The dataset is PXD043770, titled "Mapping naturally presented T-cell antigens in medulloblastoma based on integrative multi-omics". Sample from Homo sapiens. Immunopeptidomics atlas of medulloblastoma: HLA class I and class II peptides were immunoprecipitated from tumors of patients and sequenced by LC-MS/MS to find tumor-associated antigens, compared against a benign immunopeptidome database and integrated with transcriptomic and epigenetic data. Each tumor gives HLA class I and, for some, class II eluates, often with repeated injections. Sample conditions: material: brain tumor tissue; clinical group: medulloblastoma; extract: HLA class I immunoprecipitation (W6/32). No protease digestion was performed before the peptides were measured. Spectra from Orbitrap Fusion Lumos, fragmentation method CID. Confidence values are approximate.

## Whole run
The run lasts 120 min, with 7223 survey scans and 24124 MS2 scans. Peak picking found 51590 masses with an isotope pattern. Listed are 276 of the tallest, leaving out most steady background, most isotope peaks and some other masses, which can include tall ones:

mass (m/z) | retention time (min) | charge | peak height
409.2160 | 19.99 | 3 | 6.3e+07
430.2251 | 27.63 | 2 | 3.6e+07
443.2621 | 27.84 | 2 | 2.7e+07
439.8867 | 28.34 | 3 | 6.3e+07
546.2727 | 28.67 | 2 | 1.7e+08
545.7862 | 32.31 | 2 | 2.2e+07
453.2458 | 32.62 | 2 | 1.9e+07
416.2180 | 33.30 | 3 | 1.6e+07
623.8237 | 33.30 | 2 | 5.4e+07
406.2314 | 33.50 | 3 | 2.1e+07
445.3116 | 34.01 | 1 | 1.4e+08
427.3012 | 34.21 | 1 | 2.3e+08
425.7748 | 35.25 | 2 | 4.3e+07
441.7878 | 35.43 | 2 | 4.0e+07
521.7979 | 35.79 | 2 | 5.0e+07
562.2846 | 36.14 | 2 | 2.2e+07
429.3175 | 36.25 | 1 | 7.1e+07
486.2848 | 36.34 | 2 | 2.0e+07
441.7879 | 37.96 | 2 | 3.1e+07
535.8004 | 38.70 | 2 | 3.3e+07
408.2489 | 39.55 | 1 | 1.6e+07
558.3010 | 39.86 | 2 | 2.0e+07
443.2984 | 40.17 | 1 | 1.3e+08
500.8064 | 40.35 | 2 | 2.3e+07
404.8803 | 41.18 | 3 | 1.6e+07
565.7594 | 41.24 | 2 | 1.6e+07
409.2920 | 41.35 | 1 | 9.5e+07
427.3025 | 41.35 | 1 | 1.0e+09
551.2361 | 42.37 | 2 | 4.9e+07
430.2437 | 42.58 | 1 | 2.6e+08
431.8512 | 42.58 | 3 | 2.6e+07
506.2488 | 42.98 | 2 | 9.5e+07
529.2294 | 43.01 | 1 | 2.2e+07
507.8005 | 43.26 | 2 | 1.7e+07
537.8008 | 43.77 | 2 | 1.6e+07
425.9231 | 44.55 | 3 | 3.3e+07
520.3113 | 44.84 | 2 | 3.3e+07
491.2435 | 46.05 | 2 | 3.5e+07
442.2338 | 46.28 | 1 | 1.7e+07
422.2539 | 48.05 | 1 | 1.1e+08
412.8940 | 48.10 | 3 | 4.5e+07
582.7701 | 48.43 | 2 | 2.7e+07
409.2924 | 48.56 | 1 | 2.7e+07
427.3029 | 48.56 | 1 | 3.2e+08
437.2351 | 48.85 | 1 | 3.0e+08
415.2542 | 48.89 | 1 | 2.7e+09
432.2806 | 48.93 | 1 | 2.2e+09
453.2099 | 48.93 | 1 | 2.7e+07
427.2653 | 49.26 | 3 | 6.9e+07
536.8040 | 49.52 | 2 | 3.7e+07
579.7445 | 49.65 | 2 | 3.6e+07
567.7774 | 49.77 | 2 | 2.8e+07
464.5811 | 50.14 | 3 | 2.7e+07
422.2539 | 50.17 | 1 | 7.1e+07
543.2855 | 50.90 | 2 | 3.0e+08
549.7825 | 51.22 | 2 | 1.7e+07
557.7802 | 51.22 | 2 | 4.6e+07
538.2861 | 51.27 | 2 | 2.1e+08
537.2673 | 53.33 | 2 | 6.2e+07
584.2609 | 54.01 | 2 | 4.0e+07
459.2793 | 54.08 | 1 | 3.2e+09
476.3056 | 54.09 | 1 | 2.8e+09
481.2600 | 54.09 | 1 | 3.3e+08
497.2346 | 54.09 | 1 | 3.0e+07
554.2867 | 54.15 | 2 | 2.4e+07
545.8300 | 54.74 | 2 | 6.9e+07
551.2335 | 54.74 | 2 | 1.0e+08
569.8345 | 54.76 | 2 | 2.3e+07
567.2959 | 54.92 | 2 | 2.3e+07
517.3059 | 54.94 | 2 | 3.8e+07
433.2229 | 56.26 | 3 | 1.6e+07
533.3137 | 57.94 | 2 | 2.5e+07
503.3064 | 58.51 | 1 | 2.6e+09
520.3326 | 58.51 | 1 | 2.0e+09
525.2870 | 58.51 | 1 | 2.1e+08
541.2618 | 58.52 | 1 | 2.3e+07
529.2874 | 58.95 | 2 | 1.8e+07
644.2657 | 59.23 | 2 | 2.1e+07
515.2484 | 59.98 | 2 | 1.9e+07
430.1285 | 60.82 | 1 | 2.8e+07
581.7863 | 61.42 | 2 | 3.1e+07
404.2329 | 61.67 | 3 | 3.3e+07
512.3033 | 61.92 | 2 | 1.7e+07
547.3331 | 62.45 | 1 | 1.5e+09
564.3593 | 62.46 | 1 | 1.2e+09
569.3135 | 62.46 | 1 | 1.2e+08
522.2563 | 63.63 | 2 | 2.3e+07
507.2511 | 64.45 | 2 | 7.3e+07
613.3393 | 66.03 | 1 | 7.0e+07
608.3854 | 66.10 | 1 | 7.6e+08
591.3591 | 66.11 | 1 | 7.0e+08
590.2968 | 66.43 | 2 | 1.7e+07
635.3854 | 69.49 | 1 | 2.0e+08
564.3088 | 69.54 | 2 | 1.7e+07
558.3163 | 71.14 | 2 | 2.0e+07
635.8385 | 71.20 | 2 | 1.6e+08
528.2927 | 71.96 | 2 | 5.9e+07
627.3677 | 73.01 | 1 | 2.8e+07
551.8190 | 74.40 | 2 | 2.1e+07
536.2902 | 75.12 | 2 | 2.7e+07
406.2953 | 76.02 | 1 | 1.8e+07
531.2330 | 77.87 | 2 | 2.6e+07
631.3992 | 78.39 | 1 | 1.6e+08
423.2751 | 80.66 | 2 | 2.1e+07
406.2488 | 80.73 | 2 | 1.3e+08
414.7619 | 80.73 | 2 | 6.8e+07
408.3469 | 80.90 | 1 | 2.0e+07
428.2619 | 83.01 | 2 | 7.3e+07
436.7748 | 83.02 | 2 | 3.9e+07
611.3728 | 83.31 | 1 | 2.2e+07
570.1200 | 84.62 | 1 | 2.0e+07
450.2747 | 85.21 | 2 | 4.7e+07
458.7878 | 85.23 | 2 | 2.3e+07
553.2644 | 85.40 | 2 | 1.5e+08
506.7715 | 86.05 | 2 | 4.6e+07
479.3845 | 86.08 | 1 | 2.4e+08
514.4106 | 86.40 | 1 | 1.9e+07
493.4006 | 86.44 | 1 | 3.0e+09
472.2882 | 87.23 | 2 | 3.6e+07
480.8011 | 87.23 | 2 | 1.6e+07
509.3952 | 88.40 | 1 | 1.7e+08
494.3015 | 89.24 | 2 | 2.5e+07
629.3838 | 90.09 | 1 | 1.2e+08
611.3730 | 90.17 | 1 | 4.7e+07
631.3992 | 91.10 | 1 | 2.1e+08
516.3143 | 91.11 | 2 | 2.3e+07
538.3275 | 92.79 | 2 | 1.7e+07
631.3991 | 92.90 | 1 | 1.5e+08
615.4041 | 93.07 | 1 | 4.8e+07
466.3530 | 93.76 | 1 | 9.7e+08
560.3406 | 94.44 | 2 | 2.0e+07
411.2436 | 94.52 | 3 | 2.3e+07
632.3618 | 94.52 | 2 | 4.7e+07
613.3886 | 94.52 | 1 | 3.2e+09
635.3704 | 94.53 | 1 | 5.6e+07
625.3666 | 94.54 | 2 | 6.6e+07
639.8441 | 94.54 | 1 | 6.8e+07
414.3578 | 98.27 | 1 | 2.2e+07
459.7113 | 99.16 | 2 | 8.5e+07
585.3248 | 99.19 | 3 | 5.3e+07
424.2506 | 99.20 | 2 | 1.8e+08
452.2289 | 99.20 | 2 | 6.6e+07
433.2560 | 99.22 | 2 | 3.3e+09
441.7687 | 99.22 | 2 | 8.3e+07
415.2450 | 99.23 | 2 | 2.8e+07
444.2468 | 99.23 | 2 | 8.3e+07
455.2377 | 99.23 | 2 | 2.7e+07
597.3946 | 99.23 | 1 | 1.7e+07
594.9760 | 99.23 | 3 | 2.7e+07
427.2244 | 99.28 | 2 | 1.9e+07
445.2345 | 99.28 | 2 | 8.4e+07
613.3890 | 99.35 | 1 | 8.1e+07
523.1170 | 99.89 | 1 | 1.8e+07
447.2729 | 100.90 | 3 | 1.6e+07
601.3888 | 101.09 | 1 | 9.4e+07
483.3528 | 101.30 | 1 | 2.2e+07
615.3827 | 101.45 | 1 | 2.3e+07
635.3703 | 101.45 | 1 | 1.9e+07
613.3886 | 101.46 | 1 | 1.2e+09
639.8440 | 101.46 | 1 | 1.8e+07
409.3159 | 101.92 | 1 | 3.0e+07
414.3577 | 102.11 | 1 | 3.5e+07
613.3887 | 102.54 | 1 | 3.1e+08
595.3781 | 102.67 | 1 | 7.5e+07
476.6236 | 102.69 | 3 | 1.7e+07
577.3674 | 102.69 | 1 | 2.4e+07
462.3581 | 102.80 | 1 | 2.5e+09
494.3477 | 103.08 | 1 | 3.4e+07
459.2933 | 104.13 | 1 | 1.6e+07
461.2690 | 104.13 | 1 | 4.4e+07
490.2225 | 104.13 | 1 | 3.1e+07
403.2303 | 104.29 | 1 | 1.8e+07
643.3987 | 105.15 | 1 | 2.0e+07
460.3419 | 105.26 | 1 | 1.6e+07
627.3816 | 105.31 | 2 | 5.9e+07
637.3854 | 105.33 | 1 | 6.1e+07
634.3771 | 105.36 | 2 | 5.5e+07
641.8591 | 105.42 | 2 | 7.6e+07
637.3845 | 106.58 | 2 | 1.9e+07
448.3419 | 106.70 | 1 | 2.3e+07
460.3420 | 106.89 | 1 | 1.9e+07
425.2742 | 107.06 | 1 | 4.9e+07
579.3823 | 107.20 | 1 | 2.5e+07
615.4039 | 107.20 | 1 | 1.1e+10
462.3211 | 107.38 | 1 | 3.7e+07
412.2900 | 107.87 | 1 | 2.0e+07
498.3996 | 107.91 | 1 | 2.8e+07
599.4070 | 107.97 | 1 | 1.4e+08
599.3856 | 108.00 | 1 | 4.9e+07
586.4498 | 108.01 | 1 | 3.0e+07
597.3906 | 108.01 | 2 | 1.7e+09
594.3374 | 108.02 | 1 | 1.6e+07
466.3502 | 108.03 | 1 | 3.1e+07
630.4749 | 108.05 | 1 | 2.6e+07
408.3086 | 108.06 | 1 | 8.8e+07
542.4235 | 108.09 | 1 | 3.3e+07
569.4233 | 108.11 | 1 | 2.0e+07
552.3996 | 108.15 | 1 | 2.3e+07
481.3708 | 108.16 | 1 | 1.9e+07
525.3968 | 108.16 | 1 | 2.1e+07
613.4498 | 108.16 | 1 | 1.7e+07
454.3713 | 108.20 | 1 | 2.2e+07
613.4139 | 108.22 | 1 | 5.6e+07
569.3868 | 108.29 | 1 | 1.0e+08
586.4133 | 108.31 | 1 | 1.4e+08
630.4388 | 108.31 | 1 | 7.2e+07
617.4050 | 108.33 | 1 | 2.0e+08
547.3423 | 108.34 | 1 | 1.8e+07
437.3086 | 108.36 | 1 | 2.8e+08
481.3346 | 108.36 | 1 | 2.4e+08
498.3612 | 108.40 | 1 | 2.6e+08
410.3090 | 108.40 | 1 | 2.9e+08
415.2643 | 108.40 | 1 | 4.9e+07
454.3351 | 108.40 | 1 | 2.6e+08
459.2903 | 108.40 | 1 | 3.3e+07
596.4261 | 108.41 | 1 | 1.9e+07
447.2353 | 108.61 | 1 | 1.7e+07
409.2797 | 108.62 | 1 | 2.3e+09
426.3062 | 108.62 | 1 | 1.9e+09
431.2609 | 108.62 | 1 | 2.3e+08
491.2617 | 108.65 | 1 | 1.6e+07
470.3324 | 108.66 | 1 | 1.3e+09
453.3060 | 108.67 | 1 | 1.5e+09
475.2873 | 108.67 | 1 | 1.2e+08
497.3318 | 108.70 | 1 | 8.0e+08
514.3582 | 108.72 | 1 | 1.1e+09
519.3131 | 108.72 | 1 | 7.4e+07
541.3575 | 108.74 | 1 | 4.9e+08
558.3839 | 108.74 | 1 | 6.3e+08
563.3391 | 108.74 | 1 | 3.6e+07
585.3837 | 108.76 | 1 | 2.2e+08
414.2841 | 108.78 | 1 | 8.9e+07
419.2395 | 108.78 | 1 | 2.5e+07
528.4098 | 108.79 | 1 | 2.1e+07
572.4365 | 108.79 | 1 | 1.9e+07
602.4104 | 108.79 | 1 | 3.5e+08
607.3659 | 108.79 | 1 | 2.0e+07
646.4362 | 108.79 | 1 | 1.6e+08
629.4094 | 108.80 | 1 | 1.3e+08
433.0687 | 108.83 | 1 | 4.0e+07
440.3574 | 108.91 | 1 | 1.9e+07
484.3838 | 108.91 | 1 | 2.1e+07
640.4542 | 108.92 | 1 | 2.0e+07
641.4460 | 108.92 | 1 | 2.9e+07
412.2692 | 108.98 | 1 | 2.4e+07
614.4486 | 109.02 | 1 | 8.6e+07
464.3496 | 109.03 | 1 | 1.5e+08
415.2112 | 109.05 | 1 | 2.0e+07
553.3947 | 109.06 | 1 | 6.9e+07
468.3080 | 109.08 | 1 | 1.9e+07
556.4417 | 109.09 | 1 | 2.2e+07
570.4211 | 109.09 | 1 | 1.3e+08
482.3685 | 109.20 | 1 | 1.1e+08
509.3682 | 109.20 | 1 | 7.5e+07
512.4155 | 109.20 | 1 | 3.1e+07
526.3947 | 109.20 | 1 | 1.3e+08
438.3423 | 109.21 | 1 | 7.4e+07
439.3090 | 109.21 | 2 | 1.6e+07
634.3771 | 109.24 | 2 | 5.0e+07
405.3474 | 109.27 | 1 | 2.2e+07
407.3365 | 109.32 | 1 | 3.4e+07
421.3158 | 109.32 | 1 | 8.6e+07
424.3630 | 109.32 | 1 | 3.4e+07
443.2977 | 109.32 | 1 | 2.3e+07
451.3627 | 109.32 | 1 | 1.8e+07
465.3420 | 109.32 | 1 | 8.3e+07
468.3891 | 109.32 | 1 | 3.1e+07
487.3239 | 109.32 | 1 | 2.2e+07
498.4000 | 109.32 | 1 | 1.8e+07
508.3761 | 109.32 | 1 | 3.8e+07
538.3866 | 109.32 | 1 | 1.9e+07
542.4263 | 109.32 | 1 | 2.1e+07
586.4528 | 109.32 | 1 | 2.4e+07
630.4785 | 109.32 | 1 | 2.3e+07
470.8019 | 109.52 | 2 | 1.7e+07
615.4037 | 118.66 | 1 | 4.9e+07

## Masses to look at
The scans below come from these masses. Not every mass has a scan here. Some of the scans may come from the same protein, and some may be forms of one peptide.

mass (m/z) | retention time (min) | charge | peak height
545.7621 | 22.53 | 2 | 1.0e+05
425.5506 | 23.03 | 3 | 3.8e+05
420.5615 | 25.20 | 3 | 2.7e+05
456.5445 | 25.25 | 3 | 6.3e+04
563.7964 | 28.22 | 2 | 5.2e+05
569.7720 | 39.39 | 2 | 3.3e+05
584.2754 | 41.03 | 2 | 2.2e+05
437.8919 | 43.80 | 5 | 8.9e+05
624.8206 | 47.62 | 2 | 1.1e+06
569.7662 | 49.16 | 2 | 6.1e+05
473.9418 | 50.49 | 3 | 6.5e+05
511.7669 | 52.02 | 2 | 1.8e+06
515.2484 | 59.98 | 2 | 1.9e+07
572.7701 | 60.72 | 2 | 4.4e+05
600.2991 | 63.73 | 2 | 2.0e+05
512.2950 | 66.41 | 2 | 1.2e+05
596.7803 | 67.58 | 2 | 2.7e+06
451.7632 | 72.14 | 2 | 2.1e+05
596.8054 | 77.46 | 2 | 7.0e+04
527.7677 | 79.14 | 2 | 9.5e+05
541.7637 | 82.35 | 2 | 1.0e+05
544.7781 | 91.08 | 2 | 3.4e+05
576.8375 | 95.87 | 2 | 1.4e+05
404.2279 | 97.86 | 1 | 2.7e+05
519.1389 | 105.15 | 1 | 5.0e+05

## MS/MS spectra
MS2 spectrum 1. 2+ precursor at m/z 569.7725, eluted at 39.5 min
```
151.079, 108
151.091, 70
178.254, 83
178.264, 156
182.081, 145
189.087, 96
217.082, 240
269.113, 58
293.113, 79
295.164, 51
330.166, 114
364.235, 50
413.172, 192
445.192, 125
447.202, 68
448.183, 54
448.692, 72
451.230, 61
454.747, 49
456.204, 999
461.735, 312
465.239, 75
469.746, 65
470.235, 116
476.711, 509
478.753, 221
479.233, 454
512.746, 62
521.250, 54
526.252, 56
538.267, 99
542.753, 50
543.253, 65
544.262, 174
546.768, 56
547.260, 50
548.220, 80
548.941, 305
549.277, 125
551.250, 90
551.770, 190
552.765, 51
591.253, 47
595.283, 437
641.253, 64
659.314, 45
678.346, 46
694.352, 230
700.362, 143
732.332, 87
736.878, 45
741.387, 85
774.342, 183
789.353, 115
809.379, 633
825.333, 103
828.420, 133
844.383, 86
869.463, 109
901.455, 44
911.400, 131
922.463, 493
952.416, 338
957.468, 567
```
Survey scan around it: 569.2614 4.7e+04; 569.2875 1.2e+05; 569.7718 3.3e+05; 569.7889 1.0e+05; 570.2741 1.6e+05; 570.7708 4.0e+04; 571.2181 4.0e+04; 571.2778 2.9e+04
Top hit: SEIDVRQEY (99%)
From: Plexin-D1 (PLXND1, Q9Y4D7)
Ions assigned: 182.081 = y1 | 189.087 = a2 | 217.082 = b2 | 293.113 = y2-H2O | 330.166 = b3 | 445.192 = b4 | 461.735 = y7++ | 470.235 = b8-H2O++ | 479.233 = b8++ | 526.252 = y8++ | 544.262 = b5 | 595.283 = y4 | 694.352 = y5 | 700.362 = b6 | 809.379 = y6 | 828.420 = b7 | 922.463 = y7 | 957.468 = b8
Probable co-eluting peptide: LLHDRSFSY [z=2] - 269.113 = y2 | 364.235 = b3 | 659.314 = y5 | 774.342 = y6 | 869.463 = b7 | 911.400 = y7

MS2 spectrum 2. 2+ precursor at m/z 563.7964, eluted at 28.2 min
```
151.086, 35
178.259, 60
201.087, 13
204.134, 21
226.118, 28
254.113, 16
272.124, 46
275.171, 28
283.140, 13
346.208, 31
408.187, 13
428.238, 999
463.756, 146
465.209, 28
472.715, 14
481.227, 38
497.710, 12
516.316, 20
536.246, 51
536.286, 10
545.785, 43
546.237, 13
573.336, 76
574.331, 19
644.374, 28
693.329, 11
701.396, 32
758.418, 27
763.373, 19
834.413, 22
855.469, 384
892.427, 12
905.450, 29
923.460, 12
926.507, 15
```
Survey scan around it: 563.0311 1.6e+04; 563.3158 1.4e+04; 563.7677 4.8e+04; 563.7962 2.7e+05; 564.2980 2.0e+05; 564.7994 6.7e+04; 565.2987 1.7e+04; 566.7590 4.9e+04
Top hit: EAAPGGAGGLAAGK (90%)
From: Microtubule-associated protein 6 (MAP6, Q96JE9)
Ions assigned: 201.087 = b2 | 204.134 = y2 | 226.118 = int(APG) | 254.113 = b3-H2O | 272.124 = b3 | 275.171 = y3 | 283.140 = int(APGG) | 346.208 = y4 | 408.187 = b5-H2O | 428.238 = y11++ | 463.756 = y12++ | 465.209 = b6-H2O | 516.316 = y6 | 536.246 = b7-H2O | 573.336 = y7 | 644.374 = y8 | 701.396 = y9 | 758.418 = y10 | 763.373 = b10-H2O | 834.413 = b11-H2O | 855.469 = y11 | 905.450 = b12-H2O | 923.460 = b12 | 926.507 = y12

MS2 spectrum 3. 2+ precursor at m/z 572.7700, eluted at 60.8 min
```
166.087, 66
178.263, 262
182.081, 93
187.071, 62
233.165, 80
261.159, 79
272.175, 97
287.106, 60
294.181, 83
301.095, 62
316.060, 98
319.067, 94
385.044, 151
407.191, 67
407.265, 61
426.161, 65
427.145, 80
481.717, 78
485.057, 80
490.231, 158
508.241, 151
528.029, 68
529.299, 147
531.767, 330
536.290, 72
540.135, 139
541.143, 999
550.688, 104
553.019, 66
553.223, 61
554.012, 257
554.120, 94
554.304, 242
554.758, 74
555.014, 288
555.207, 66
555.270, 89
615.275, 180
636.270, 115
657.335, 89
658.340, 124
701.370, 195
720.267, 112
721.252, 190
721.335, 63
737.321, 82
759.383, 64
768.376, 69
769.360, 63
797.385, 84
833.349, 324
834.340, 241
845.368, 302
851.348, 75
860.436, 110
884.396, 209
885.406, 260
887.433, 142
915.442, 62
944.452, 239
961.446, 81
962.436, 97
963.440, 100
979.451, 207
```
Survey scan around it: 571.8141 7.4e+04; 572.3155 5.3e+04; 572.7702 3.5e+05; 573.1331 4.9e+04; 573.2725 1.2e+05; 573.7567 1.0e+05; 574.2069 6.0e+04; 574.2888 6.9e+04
Top hit: QEGEFM(ox)LKF (99%)
From: Tripartite motif-containing protein 2 (TRIM2, Q9C040)
Ions assigned: 166.087 = y1 | 294.181 = y2 | 407.191 = y6-NH3++ | 407.265 = y3 | 426.161 = b4-H2O | 427.145 = b4-NH3 | 481.717 = b8-NH3++ | 490.231 = b8++ | 536.290 = y4-H2O | 554.304 = y4 | 701.370 = y5 | 720.267 = b6-H2O | 721.252 = b6-NH3 | 833.349 = b7-H2O | 834.340 = b7-NH3 | 887.433 = y7 | 961.446 = b8-H2O | 962.436 = b8-NH3 | 963.440 = b8-NH3 13C | 979.451 = b8

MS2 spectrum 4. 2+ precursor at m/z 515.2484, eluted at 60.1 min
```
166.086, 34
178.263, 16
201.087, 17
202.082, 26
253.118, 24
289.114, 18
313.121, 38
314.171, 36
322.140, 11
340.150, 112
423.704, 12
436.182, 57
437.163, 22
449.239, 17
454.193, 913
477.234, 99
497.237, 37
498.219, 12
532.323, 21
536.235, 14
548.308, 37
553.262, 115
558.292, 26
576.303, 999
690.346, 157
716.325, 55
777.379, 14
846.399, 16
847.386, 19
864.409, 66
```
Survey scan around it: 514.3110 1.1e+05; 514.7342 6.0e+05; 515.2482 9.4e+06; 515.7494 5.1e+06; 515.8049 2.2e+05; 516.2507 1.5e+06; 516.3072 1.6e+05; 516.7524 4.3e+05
Top hit: AEIYVNSSF (99%)
From: Broad substrate specificity ATP-binding cassette transporter ABCG2 (ABCG2, Q9UNQ0)
Ions assigned: 166.086 = y1 | 201.087 = b2 | 202.082 = int(NS) | 253.118 = y2 | 289.114 = int(NSS) | 314.171 = b3 | 322.140 = y3-H2O | 340.150 = y3 | 436.182 = y4-H2O | 437.163 = y4-NH3 | 449.239 = a4 | 454.193 = y4 | 477.234 = b4 | 536.235 = y5-NH3 | 548.308 = a5 | 553.262 = y5 | 558.292 = b5-H2O | 576.303 = b5 | 690.346 = b6 | 716.325 = y6 | 777.379 = b7 | 846.399 = b8-H2O | 847.386 = b8-NH3 | 864.409 = b8

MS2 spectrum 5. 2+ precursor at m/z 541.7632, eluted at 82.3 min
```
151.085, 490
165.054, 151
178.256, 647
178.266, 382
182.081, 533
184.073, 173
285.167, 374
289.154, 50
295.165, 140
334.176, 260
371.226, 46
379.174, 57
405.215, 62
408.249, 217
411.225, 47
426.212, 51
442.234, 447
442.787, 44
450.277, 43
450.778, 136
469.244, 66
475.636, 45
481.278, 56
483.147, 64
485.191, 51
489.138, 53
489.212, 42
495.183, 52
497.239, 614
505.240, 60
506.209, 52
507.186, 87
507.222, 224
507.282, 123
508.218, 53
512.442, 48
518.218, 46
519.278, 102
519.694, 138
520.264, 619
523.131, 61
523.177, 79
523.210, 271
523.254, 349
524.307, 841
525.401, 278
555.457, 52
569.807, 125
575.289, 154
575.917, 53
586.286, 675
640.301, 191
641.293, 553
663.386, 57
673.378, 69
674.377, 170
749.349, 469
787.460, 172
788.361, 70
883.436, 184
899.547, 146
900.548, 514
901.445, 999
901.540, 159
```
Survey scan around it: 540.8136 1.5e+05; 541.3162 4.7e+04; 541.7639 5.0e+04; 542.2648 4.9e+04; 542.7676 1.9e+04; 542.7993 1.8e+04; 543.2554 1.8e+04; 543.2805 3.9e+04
Top hit: GLYYGSFLY (99%)
From: Cytochrome b (MT-CYB, P00156)
Ions assigned: 182.081 = y1 | 295.165 = y2 | 334.176 = b3 | 405.215 = int(GSFL) | 442.234 = y3 | 469.244 = a4 | 497.239 = b4 | 586.286 = y5 | 641.293 = b6 | 749.349 = y6 | 788.361 = b7 | 883.436 = b8-H2O | 901.445 = b8

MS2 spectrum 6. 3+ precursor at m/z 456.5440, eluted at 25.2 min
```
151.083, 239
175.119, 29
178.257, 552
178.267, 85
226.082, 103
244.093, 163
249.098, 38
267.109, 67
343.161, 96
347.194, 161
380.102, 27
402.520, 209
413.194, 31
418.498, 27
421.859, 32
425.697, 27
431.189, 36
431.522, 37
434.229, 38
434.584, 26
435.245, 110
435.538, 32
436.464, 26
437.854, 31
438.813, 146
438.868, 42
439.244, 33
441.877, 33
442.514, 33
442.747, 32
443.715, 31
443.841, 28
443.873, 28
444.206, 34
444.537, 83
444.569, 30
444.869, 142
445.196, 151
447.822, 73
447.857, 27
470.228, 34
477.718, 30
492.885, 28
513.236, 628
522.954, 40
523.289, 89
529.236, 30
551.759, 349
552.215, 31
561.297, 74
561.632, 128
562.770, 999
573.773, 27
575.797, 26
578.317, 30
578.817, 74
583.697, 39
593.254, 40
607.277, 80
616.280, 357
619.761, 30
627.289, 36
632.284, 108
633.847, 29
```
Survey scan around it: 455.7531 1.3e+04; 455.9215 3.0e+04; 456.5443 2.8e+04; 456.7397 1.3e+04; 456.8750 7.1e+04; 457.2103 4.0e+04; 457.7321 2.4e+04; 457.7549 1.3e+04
Top hit: NEVAEDESRRY (99%)
From: Transcription initiation factor TFIID subunit 1 (TAF1, P21675)
Ions assigned: 226.082 = b2-H2O | 244.093 = b2 | 343.161 = b3 | 413.194 = y6++ | 477.718 = y7++ | 513.236 = y8++ | 562.770 = y9++ | 627.289 = y10++

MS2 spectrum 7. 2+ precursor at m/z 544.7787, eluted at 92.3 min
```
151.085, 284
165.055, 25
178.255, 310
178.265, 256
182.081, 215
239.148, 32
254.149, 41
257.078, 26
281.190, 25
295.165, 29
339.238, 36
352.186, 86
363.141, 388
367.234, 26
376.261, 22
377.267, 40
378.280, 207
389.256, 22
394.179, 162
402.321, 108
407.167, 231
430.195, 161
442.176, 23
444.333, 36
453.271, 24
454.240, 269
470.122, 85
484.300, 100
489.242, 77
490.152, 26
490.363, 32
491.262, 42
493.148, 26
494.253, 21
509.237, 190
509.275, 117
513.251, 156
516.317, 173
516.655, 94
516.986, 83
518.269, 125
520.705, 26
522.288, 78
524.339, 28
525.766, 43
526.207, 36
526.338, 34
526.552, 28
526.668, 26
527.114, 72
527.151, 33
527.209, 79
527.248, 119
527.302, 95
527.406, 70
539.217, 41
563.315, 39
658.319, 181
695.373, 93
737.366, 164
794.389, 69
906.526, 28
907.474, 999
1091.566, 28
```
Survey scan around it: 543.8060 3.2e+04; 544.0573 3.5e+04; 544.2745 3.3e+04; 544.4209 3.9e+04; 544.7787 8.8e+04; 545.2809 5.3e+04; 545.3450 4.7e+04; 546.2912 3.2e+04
Top hit: VFM(ox)FPVGLY (99%)
From: Dolichyl-diphosphooligosaccharide--protein glycosyltransferase subunit STT3A (STT3A, P46977)
Ions assigned: 182.081 = y1 | 254.149 = int(PVG) | 295.165 = y2 | 352.186 = y3 | 367.234 = int(PVGL) | 394.179 = b3 | 442.176 = int(FM(ox)F) | 695.373 = y6 | 737.366 = b6 | 794.389 = b7 | 907.474 = b8

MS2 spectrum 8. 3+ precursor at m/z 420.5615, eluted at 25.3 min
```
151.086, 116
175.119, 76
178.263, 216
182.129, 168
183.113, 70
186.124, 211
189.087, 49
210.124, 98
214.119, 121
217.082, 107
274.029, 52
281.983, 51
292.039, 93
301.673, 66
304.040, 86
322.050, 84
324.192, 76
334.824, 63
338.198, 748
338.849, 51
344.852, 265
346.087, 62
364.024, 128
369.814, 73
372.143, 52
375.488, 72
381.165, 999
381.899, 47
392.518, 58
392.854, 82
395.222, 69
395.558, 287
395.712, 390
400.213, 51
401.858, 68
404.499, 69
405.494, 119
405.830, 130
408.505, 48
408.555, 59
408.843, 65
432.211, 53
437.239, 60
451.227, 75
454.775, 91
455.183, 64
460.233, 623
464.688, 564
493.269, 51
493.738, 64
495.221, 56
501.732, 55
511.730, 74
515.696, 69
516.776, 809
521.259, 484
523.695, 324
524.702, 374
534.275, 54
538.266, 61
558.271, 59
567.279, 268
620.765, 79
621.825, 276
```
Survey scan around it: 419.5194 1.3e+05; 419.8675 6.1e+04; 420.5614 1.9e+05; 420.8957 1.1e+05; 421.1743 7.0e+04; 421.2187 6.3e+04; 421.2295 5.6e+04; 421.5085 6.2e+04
Top hit: QVIEDSTGVRR (98%)
From: Fibronectin type III domain-containing protein 3B (FNDC3B, Q53EP0)
Ions assigned: 175.119 = y1 | 210.124 = b2-H2O | 324.192 = b3-NH3 | 338.198 = y6++ | 344.852 = y9+++ | 395.712 = y7++ | 451.227 = y8-H2O++ | 460.233 = y8++ | 516.776 = y9++ | 534.275 = b10-H2O++ | 567.279 = b5-H2O

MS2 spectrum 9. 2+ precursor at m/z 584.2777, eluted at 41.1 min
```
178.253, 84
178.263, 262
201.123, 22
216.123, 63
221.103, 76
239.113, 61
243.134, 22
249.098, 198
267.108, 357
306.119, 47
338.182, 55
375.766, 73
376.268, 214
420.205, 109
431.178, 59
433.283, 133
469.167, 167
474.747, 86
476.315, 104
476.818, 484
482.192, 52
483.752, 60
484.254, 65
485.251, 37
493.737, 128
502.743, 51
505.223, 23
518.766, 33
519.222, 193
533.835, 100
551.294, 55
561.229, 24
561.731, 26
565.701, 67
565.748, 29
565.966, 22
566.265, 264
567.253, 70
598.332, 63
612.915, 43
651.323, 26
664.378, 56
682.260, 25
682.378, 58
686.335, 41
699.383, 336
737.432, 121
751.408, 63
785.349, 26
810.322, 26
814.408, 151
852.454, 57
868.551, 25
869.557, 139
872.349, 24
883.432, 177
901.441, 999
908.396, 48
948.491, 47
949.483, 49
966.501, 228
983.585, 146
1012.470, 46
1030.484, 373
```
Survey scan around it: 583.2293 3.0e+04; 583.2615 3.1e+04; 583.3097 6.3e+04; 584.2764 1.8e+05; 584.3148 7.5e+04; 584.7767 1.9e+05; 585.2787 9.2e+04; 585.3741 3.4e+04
Top hit: HESDTLRFY (99%)
From: Probable ATP-dependent RNA helicase DDX60-like (DDX60L, Q5H9U9)
Ions assigned: 239.113 = a2 | 249.098 = b2-H2O | 267.108 = b2 | 420.205 = b7++ | 469.167 = b4 | 485.251 = y3 | 493.737 = b8++ | 598.332 = y4 | 699.383 = y5 | 814.408 = y6 | 883.432 = y7-H2O | 901.441 = y7 | 1012.470 = y8-H2O | 1030.484 = y8
Probable co-eluting peptide: TVNTSLNVYR [z=2] - 201.123 = b2 | 338.182 = y2 | 551.294 = y4 | 664.378 = y5 | 751.408 = y6 | 852.454 = y7 | 966.501 = y8

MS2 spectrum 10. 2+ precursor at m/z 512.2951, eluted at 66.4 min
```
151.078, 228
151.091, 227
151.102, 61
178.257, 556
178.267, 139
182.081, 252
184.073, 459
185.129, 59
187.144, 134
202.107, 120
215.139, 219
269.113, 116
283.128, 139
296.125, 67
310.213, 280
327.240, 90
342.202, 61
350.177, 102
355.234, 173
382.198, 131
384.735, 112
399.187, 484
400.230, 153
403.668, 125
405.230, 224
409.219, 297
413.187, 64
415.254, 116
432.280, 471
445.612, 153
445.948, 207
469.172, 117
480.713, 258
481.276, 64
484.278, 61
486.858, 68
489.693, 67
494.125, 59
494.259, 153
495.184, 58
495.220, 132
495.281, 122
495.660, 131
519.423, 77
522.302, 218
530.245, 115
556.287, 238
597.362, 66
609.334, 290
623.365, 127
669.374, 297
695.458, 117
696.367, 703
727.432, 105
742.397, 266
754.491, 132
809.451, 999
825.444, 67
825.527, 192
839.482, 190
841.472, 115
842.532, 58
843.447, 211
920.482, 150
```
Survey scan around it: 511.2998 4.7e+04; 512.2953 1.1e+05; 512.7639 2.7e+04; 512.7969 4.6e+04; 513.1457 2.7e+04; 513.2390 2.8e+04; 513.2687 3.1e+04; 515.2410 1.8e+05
Top hit: LTISSLFSR (99%)
From: ADP-ribosylation factor 4 (ARF4, P18085)
Ions assigned: 187.144 = a2 | 215.139 = b2 | 310.213 = b3-H2O | 405.230 = y7++ | 409.219 = y3 | 415.254 = b4 | 484.278 = b5-H2O | 522.302 = y4 | 597.362 = b6-H2O | 609.334 = y5 | 696.367 = y6 | 809.451 = y7

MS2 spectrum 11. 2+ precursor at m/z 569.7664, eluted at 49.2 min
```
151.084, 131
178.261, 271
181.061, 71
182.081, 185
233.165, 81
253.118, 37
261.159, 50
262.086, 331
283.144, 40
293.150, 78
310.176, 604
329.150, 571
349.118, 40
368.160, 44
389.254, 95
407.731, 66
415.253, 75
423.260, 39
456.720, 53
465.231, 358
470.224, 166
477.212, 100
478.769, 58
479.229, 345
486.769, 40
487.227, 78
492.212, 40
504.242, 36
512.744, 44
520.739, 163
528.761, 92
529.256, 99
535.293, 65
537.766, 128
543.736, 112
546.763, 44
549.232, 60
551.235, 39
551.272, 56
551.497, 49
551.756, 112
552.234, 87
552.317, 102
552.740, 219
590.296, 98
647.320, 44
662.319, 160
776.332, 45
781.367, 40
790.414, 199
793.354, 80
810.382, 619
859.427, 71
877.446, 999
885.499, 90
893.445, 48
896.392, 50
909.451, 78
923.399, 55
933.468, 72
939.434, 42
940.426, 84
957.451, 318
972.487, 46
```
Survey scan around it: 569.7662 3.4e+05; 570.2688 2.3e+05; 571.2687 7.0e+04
Top hit: NM(ox)SKIGYFY (99%)
From: Proteasome assembly chaperone 2 (PSMG2, Q969U7)
Ions assigned: 182.081 = y1 | 262.086 = b2 | 329.150 = y2 | 349.118 = b3 | 368.160 = int(GYF) | 470.224 = b8-H2O++ | 477.212 = b4 | 479.229 = b8++ | 492.212 = y3 | 512.744 = y8++ | 537.766 = precursor-CH4SO++ | 549.232 = y4 | 590.296 = b5 | 647.320 = b6 | 662.319 = y5 | 790.414 = y6 | 793.354 = b7-NH3 | 810.382 = b7 | 859.427 = y7-H2O | 877.446 = y7 | 939.434 = b8-H2O | 940.426 = b8-NH3 | 957.451 = b8

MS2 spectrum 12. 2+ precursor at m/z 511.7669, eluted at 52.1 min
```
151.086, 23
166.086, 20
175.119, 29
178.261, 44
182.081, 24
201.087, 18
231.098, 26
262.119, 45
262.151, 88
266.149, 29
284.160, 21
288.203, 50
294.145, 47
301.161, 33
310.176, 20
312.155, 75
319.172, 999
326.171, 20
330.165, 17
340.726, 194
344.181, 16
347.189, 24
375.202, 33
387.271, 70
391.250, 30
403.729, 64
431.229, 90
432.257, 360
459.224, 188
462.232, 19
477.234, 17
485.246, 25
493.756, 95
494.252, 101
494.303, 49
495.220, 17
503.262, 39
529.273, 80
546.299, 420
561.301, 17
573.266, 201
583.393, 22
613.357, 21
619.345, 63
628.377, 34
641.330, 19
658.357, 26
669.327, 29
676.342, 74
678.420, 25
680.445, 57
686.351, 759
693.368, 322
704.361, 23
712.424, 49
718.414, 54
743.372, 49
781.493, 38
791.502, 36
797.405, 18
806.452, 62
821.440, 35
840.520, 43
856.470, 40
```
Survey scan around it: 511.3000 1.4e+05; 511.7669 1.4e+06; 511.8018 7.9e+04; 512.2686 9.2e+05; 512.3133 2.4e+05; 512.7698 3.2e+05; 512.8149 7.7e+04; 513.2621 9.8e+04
Top hit: NSFLELSGR (95%)
From: Hormone-sensitive lipase (LIPE, Q05469)
Ions assigned: 175.119 = y1 | 301.161 = y3-H2O | 312.155 = int(ELS-H2O) | 319.172 = y3 | 330.165 = int(ELS) | 432.257 = y4 | 462.232 = b4 | 477.234 = int(SFLE) | 561.301 = y5 | 573.266 = b5-H2O | 686.351 = b6-H2O | 704.361 = b6
Probable co-eluting peptide: TEIAVVVKY [z=2] - 182.081 = y1 | 231.098 = b2 | 310.176 = y2 | 344.181 = b3 | 613.357 = b6 | 678.420 = y6 | 712.424 = b7 | 791.502 = y7 | 840.520 = b8

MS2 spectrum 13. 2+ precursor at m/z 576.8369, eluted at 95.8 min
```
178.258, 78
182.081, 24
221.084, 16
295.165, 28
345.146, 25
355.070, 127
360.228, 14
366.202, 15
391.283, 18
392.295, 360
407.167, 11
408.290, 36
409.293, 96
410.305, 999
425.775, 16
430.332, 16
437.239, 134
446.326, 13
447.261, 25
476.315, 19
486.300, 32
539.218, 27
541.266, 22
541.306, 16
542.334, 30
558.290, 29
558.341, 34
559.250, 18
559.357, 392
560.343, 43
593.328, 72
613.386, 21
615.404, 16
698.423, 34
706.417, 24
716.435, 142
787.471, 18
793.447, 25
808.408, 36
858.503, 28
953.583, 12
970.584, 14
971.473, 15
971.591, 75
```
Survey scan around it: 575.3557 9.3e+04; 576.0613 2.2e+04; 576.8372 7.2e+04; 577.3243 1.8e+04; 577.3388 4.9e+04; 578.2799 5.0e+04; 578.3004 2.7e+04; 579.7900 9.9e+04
Top hit: FVLSLGVAALY (99%)
From: Cytochrome c oxidase subunit 6C (COX6C, P09669)
Ions assigned: 182.081 = y1 | 295.165 = y2 | 360.228 = b3 | 366.202 = y3 | 437.239 = y4 | 447.261 = b4 | 542.334 = b5-H2O | 560.343 = b5 | 593.328 = y6 | 698.423 = b7-H2O | 706.417 = y7 | 716.435 = b7 | 787.471 = b8 | 793.447 = y8 | 858.503 = b9 | 953.583 = b10-H2O | 971.591 = b10

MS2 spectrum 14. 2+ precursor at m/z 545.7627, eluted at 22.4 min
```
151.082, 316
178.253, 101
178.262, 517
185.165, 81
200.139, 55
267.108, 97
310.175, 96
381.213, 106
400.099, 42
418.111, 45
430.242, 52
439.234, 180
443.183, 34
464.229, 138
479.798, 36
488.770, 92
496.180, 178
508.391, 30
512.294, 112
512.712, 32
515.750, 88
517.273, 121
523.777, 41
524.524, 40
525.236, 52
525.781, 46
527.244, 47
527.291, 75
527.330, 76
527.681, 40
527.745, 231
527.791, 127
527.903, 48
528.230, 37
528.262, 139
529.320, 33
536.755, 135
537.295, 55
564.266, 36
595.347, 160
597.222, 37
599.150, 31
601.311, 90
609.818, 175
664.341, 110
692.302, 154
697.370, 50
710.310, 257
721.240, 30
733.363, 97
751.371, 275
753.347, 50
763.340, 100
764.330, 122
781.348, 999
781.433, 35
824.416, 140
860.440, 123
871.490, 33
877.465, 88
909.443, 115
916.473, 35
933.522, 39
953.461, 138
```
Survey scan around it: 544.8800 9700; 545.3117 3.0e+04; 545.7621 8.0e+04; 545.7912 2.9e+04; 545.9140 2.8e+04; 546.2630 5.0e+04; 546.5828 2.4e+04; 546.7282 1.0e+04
Top hit: HENDTIAKY (99%)
From: Vacuolar protein sorting-associated protein 26B (VPS26B, Q4G0F5)
Ions assigned: 267.108 = b2 | 310.175 = y2 | 381.213 = y3 | 496.180 = b4 | 536.755 = precursor-H2O++ | 595.347 = y5 | 597.222 = b5 | 692.302 = b6-H2O | 710.310 = b6 | 763.340 = b7-H2O | 764.330 = b7-NH3 | 781.348 = b7 | 824.416 = y7 | 909.443 = b8 | 953.461 = y8

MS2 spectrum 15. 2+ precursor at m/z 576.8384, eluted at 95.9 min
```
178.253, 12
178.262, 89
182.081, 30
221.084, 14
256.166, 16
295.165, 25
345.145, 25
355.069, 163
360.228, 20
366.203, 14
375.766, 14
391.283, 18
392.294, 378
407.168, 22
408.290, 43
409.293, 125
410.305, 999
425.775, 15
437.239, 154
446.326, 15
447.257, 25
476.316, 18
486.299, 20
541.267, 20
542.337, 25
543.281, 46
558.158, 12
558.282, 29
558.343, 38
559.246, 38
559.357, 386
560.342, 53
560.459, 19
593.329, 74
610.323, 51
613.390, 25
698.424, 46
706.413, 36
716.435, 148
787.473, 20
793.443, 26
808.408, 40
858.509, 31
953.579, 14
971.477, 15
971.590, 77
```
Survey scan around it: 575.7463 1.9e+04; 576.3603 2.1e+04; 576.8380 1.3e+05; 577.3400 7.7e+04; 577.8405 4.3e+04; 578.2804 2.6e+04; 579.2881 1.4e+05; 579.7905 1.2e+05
Same precursor as scan 13 and at about the same time. Recurring here: that scan's b10, y1, y2, y3, y4, y6, y7 and y8.
Top hit: FVLSLGVAALY (99%)
From: Cytochrome c oxidase subunit 6C (COX6C, P09669)
Ions assigned: 182.081 = y1 | 256.166 = int(AAL) | 295.165 = y2 | 360.228 = b3 | 366.203 = y3 | 437.239 = y4 | 447.257 = b4 | 542.337 = b5-H2O | 560.342 = b5 | 593.329 = y6 | 698.424 = b7-H2O | 706.413 = y7 | 716.435 = b7 | 787.473 = b8 | 793.443 = y8 | 858.509 = b9 | 953.579 = b10-H2O | 971.590 = b10

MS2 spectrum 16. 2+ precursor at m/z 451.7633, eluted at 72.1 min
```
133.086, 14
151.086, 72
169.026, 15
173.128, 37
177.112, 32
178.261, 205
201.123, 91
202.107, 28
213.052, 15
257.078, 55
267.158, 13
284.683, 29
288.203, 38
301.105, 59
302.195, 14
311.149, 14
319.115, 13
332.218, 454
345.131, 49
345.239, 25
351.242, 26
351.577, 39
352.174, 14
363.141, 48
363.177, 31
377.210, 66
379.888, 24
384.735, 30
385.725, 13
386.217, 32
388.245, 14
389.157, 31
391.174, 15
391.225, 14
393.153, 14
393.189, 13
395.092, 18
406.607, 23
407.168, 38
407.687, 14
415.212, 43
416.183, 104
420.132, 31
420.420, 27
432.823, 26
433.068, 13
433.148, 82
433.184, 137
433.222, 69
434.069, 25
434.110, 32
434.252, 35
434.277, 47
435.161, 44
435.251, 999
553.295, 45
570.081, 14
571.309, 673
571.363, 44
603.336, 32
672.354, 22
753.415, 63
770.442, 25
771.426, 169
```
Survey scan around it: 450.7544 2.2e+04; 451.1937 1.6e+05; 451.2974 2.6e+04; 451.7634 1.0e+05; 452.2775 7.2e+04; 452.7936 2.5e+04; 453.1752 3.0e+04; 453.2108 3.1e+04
Top hit: SVIDGVTVL (98%)
From: Phosphoacetylglucosamine mutase (PGM3, O95394)
Ions assigned: 332.218 = y3 | 553.295 = b6-H2O | 571.309 = b6 | 603.336 = y6 | 672.354 = b7 | 753.415 = b8-H2O | 771.426 = b8

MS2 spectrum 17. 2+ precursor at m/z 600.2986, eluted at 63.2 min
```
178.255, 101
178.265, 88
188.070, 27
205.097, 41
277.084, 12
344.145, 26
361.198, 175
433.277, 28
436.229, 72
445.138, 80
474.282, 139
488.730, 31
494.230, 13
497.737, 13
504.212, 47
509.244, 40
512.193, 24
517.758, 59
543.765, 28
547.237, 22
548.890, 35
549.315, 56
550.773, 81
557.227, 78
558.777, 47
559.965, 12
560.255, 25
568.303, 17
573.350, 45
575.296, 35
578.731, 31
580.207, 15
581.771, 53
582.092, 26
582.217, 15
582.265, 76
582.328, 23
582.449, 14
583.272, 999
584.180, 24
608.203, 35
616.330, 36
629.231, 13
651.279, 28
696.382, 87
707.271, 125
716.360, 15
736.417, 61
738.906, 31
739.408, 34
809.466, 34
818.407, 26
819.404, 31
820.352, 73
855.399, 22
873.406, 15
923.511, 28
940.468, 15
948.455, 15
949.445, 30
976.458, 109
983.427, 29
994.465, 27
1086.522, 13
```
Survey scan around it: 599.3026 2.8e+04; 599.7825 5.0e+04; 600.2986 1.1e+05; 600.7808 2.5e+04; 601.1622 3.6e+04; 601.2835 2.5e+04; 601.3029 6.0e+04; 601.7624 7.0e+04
Top hit: M(ox)ENLFINRF (90%)
From: Polyunsaturated fatty acid 5-lipoxygenase (ALOX5, P09917)
Ions assigned: 277.084 = b2 | 436.229 = y3 | 504.212 = b4 | 509.244 = b8-NH3++ | 517.758 = b8++ | 549.315 = y4 | 651.279 = b5 | 696.382 = y5 | 809.466 = y6 | 923.511 = y7

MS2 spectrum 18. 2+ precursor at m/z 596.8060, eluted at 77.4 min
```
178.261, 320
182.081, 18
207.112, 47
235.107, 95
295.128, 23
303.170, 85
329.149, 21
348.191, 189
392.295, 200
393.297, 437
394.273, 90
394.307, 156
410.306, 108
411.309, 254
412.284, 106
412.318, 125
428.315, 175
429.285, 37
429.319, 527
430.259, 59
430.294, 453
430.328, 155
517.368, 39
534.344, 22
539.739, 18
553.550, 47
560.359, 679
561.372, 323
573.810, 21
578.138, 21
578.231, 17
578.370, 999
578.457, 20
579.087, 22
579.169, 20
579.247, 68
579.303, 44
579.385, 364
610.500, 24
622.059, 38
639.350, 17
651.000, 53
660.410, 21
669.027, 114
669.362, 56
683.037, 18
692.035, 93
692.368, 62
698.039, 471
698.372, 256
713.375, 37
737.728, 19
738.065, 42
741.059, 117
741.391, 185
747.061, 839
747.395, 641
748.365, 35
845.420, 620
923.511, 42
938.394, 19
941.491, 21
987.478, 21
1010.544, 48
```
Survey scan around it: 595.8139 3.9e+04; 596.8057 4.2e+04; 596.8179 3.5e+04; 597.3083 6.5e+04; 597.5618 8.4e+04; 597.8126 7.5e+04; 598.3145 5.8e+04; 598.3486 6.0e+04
Top hit: YALPPPPQFY (90%)
From: E3 ubiquitin-protein ligase FANCL (FANCL, Q9NW38)
Ions assigned: 182.081 = y1 | 207.112 = a2 | 235.107 = b2 | 329.149 = y2 | 348.191 = b3 | 639.350 = b6 | 748.365 = y6 | 845.420 = y7

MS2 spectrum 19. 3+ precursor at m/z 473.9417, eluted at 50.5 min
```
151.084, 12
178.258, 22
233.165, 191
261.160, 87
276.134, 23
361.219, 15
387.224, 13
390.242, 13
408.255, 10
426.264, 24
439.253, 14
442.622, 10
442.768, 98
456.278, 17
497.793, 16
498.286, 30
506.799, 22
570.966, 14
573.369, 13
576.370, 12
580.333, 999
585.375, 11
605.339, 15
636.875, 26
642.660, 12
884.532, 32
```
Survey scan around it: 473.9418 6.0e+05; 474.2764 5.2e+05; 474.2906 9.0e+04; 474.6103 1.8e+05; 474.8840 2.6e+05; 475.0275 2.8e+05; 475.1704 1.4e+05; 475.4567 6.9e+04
Top hit: FIFQPNGKIVTR (90%)
From: Tripartite motif-containing protein 2 (TRIM2, Q9C040)
Ions assigned: 233.165 = a2 | 261.160 = b2 | 276.134 = int(FQ) | 387.224 = y10+++ | 442.768 = y8++ | 497.793 = y9-H2O++ | 498.286 = y9-NH3++ | 506.799 = y9++ | 580.333 = y10++ | 636.875 = y11++ | 884.532 = y8

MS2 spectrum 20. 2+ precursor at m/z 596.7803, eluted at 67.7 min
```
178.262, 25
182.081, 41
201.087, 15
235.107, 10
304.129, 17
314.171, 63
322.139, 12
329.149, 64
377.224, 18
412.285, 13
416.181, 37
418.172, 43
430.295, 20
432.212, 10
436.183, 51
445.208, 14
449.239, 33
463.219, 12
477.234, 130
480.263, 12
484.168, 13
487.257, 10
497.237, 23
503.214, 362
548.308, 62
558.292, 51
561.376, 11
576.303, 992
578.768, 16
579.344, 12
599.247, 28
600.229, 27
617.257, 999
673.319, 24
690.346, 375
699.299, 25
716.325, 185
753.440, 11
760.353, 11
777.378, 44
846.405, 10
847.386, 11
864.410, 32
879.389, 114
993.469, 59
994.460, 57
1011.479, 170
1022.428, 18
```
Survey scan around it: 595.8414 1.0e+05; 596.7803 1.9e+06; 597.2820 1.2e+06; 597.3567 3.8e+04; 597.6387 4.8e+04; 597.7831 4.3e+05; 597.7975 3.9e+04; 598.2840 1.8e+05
Against scan 4, the neutral mass is about 163.06 Da heavier. Recurring here: that scan's b2, b3, b4, b5, b6, b7 and b8. Moved by the same mass: scan 4's y1 to 329.149 (y2 here), y2 to 416.181 (y3 here), y3 to 503.214 (y4 here), y4 to 617.257 (y5 here), y5 to 716.325 (y6 here).
Top hit: AEIYVNSSFY (99%)
From: Broad substrate specificity ATP-binding cassette transporter ABCG2 (ABCG2, Q9UNQ0)
Ions assigned: 182.081 = y1 | 201.087 = b2 | 235.107 = int(SF) | 304.129 = int(SSF-H2O) | 314.171 = b3 | 322.139 = int(SSF) | 329.149 = y2 | 416.181 = y3 | 436.183 = int(NSSF) | 449.239 = a4 | 477.234 = b4 | 503.214 = y4 | 548.308 = a5 | 558.292 = b5-H2O | 576.303 = b5 | 599.247 = y5-H2O | 600.229 = y5-NH3 | 617.257 = y5 | 673.319 = b6-NH3 | 690.346 = b6 | 699.299 = y6-NH3 | 716.325 = y6 | 760.353 = b7-NH3 | 777.378 = b7 | 846.405 = b8-H2O | 847.386 = b8-NH3 | 864.410 = b8 | 879.389 = y7 | 993.469 = b9-H2O | 994.460 = b9-NH3 | 1011.479 = b9

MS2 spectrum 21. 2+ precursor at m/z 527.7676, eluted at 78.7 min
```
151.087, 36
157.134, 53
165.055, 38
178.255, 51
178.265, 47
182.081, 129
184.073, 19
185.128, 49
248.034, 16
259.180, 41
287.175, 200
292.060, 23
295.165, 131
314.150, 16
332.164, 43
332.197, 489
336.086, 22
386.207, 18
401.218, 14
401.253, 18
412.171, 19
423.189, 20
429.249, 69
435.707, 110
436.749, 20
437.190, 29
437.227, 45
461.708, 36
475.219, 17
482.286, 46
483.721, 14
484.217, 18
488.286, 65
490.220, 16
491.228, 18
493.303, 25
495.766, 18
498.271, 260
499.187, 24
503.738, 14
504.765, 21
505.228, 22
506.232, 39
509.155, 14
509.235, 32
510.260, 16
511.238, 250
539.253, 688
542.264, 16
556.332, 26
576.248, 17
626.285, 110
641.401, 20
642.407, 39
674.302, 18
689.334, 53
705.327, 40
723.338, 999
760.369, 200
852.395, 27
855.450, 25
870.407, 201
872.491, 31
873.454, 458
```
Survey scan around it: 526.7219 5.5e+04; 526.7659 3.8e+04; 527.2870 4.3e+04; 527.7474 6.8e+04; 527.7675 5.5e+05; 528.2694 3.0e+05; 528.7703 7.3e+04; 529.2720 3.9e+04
Top hit: AIFPSPM(ox)LY (99%)
From: Bifunctional 3'-phosphoadenosine 5'-phosphosulfate synthase 2 (PAPSS2, O95340)
Ions assigned: 157.134 = a2 | 182.081 = y1 | 185.128 = b2 | 295.165 = y2 | 332.197 = b3 | 401.253 = a4 | 429.249 = b4 | 495.766 = precursor-CH4SO++ | 498.271 = b5-H2O | 539.253 = y4 | 542.264 = int(PSPM(ox)L) | 626.285 = y5 | 705.327 = y6-H2O | 723.338 = y6 | 760.369 = b7 | 852.395 = y7-H2O | 855.450 = b8-H2O | 870.407 = y7 | 873.454 = b8

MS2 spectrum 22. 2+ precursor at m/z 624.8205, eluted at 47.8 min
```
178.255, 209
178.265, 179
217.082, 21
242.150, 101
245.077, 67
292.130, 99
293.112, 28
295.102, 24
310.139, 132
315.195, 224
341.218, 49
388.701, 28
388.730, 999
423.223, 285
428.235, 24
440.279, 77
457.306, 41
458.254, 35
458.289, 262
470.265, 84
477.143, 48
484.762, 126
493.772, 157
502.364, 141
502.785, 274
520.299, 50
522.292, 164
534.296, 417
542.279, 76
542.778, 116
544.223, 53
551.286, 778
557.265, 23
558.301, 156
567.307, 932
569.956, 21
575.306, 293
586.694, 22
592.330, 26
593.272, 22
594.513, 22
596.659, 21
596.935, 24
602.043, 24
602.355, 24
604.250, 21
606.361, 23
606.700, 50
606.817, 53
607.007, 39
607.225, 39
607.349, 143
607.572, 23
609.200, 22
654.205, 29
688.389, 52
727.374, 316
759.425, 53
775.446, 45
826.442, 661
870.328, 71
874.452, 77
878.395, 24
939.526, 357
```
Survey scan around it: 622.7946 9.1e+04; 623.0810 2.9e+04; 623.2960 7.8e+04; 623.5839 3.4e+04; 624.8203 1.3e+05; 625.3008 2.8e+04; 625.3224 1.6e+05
Top hit: none found

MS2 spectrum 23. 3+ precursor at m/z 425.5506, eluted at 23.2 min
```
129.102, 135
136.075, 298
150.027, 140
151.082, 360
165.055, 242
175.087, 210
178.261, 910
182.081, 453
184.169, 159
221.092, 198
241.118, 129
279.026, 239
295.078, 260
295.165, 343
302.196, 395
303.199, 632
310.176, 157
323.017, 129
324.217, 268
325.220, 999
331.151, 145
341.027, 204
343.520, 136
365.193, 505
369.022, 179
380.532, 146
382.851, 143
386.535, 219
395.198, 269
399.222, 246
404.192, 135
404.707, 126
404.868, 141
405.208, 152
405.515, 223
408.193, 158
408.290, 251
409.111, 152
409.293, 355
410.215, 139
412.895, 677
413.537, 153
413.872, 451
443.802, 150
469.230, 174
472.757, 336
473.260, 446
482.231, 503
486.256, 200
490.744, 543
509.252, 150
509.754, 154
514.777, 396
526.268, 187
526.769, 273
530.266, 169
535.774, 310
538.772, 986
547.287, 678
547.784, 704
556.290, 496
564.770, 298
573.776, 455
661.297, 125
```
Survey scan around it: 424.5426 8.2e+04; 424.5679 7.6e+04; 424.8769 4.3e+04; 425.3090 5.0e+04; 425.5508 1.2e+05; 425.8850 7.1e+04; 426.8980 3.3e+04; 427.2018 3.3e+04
Top hit: KEIDKNDHLY (99%)
From: Melanoma-associated antigen D2 (MAGED2, Q9UNF1)
Ions assigned: 136.075 = Y immonium | 182.081 = y1 | 241.118 = b2-NH3 | 295.165 = y2 | 331.151 = y5++ | 382.851 = y9+++ | 395.198 = y6++ | 469.230 = b4-NH3 | 482.231 = b8-NH3++ | 486.256 = b4 | 490.744 = b8++ | 509.252 = y8++ | 509.754 = y8++ 13C | 538.772 = b9-NH3++ | 547.287 = b9++ | 547.784 = b9++ 13C | 564.770 = y9-H2O++ | 573.776 = y9++ | 661.297 = y5

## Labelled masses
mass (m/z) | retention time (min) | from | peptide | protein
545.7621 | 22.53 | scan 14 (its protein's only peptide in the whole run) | HENDTIAKY | VPS26B (rests on one peptide)
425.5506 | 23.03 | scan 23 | KEIDKNDHLY | MAGED2
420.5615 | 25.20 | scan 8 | QVIEDSTGVRR | FNDC3B
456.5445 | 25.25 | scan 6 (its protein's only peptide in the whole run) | NEVAEDESRRY | TAF1 (rests on one peptide)
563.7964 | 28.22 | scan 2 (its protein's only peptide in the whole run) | EAAPGGAGGLAAGK | MAP6 (rests on one peptide)
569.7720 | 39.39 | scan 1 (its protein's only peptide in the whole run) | SEIDVRQEY | PLXND1 (rests on one peptide)
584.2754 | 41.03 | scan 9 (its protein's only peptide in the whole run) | HESDTLRFY | DDX60L (rests on one peptide)
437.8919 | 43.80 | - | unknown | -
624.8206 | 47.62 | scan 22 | unknown | -
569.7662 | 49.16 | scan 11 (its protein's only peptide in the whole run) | NM(ox)SKIGYFY | PSMG2 (rests on one peptide)
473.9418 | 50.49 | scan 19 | FIFQPNGKIVTR | TRIM2
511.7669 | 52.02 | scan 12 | NSFLELSGR | LIPE
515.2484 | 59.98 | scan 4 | AEIYVNSSF | ABCG2
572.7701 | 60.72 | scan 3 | QEGEFM(ox)LKF | TRIM2
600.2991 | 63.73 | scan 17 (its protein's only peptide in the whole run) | M(ox)ENLFINRF | ALOX5 (rests on one peptide)
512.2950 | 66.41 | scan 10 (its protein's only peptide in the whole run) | LTISSLFSR | ARF4 (rests on one peptide)
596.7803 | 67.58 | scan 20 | AEIYVNSSFY | ABCG2
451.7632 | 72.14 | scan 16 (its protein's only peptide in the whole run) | SVIDGVTVL | PGM3 (rests on one peptide)
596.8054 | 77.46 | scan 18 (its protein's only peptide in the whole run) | YALPPPPQFY | FANCL (rests on one peptide)
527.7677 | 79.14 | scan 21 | AIFPSPM(ox)LY | PAPSS2
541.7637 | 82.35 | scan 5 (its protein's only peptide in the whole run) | GLYYGSFLY | MT-CYB (rests on one peptide)
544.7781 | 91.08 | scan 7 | VFM(ox)FPVGLY | STT3A
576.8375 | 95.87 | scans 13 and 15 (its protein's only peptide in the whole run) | FVLSLGVAALY | COX6C (rests on one peptide)
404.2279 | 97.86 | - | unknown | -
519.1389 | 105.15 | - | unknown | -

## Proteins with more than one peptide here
- Scans 3 and 19: 2 peptides of Tripartite motif-containing protein 2 (TRIM2, Q9C040). These scans cover residues 600-611 and 651-659 of its 744 residues.
- Scans 4 and 20: 2 peptides of Broad substrate specificity ATP-binding cassette transporter ABCG2 (ABCG2, Q9UNQ0). These scans cover residues 333-342 of its 655 residues.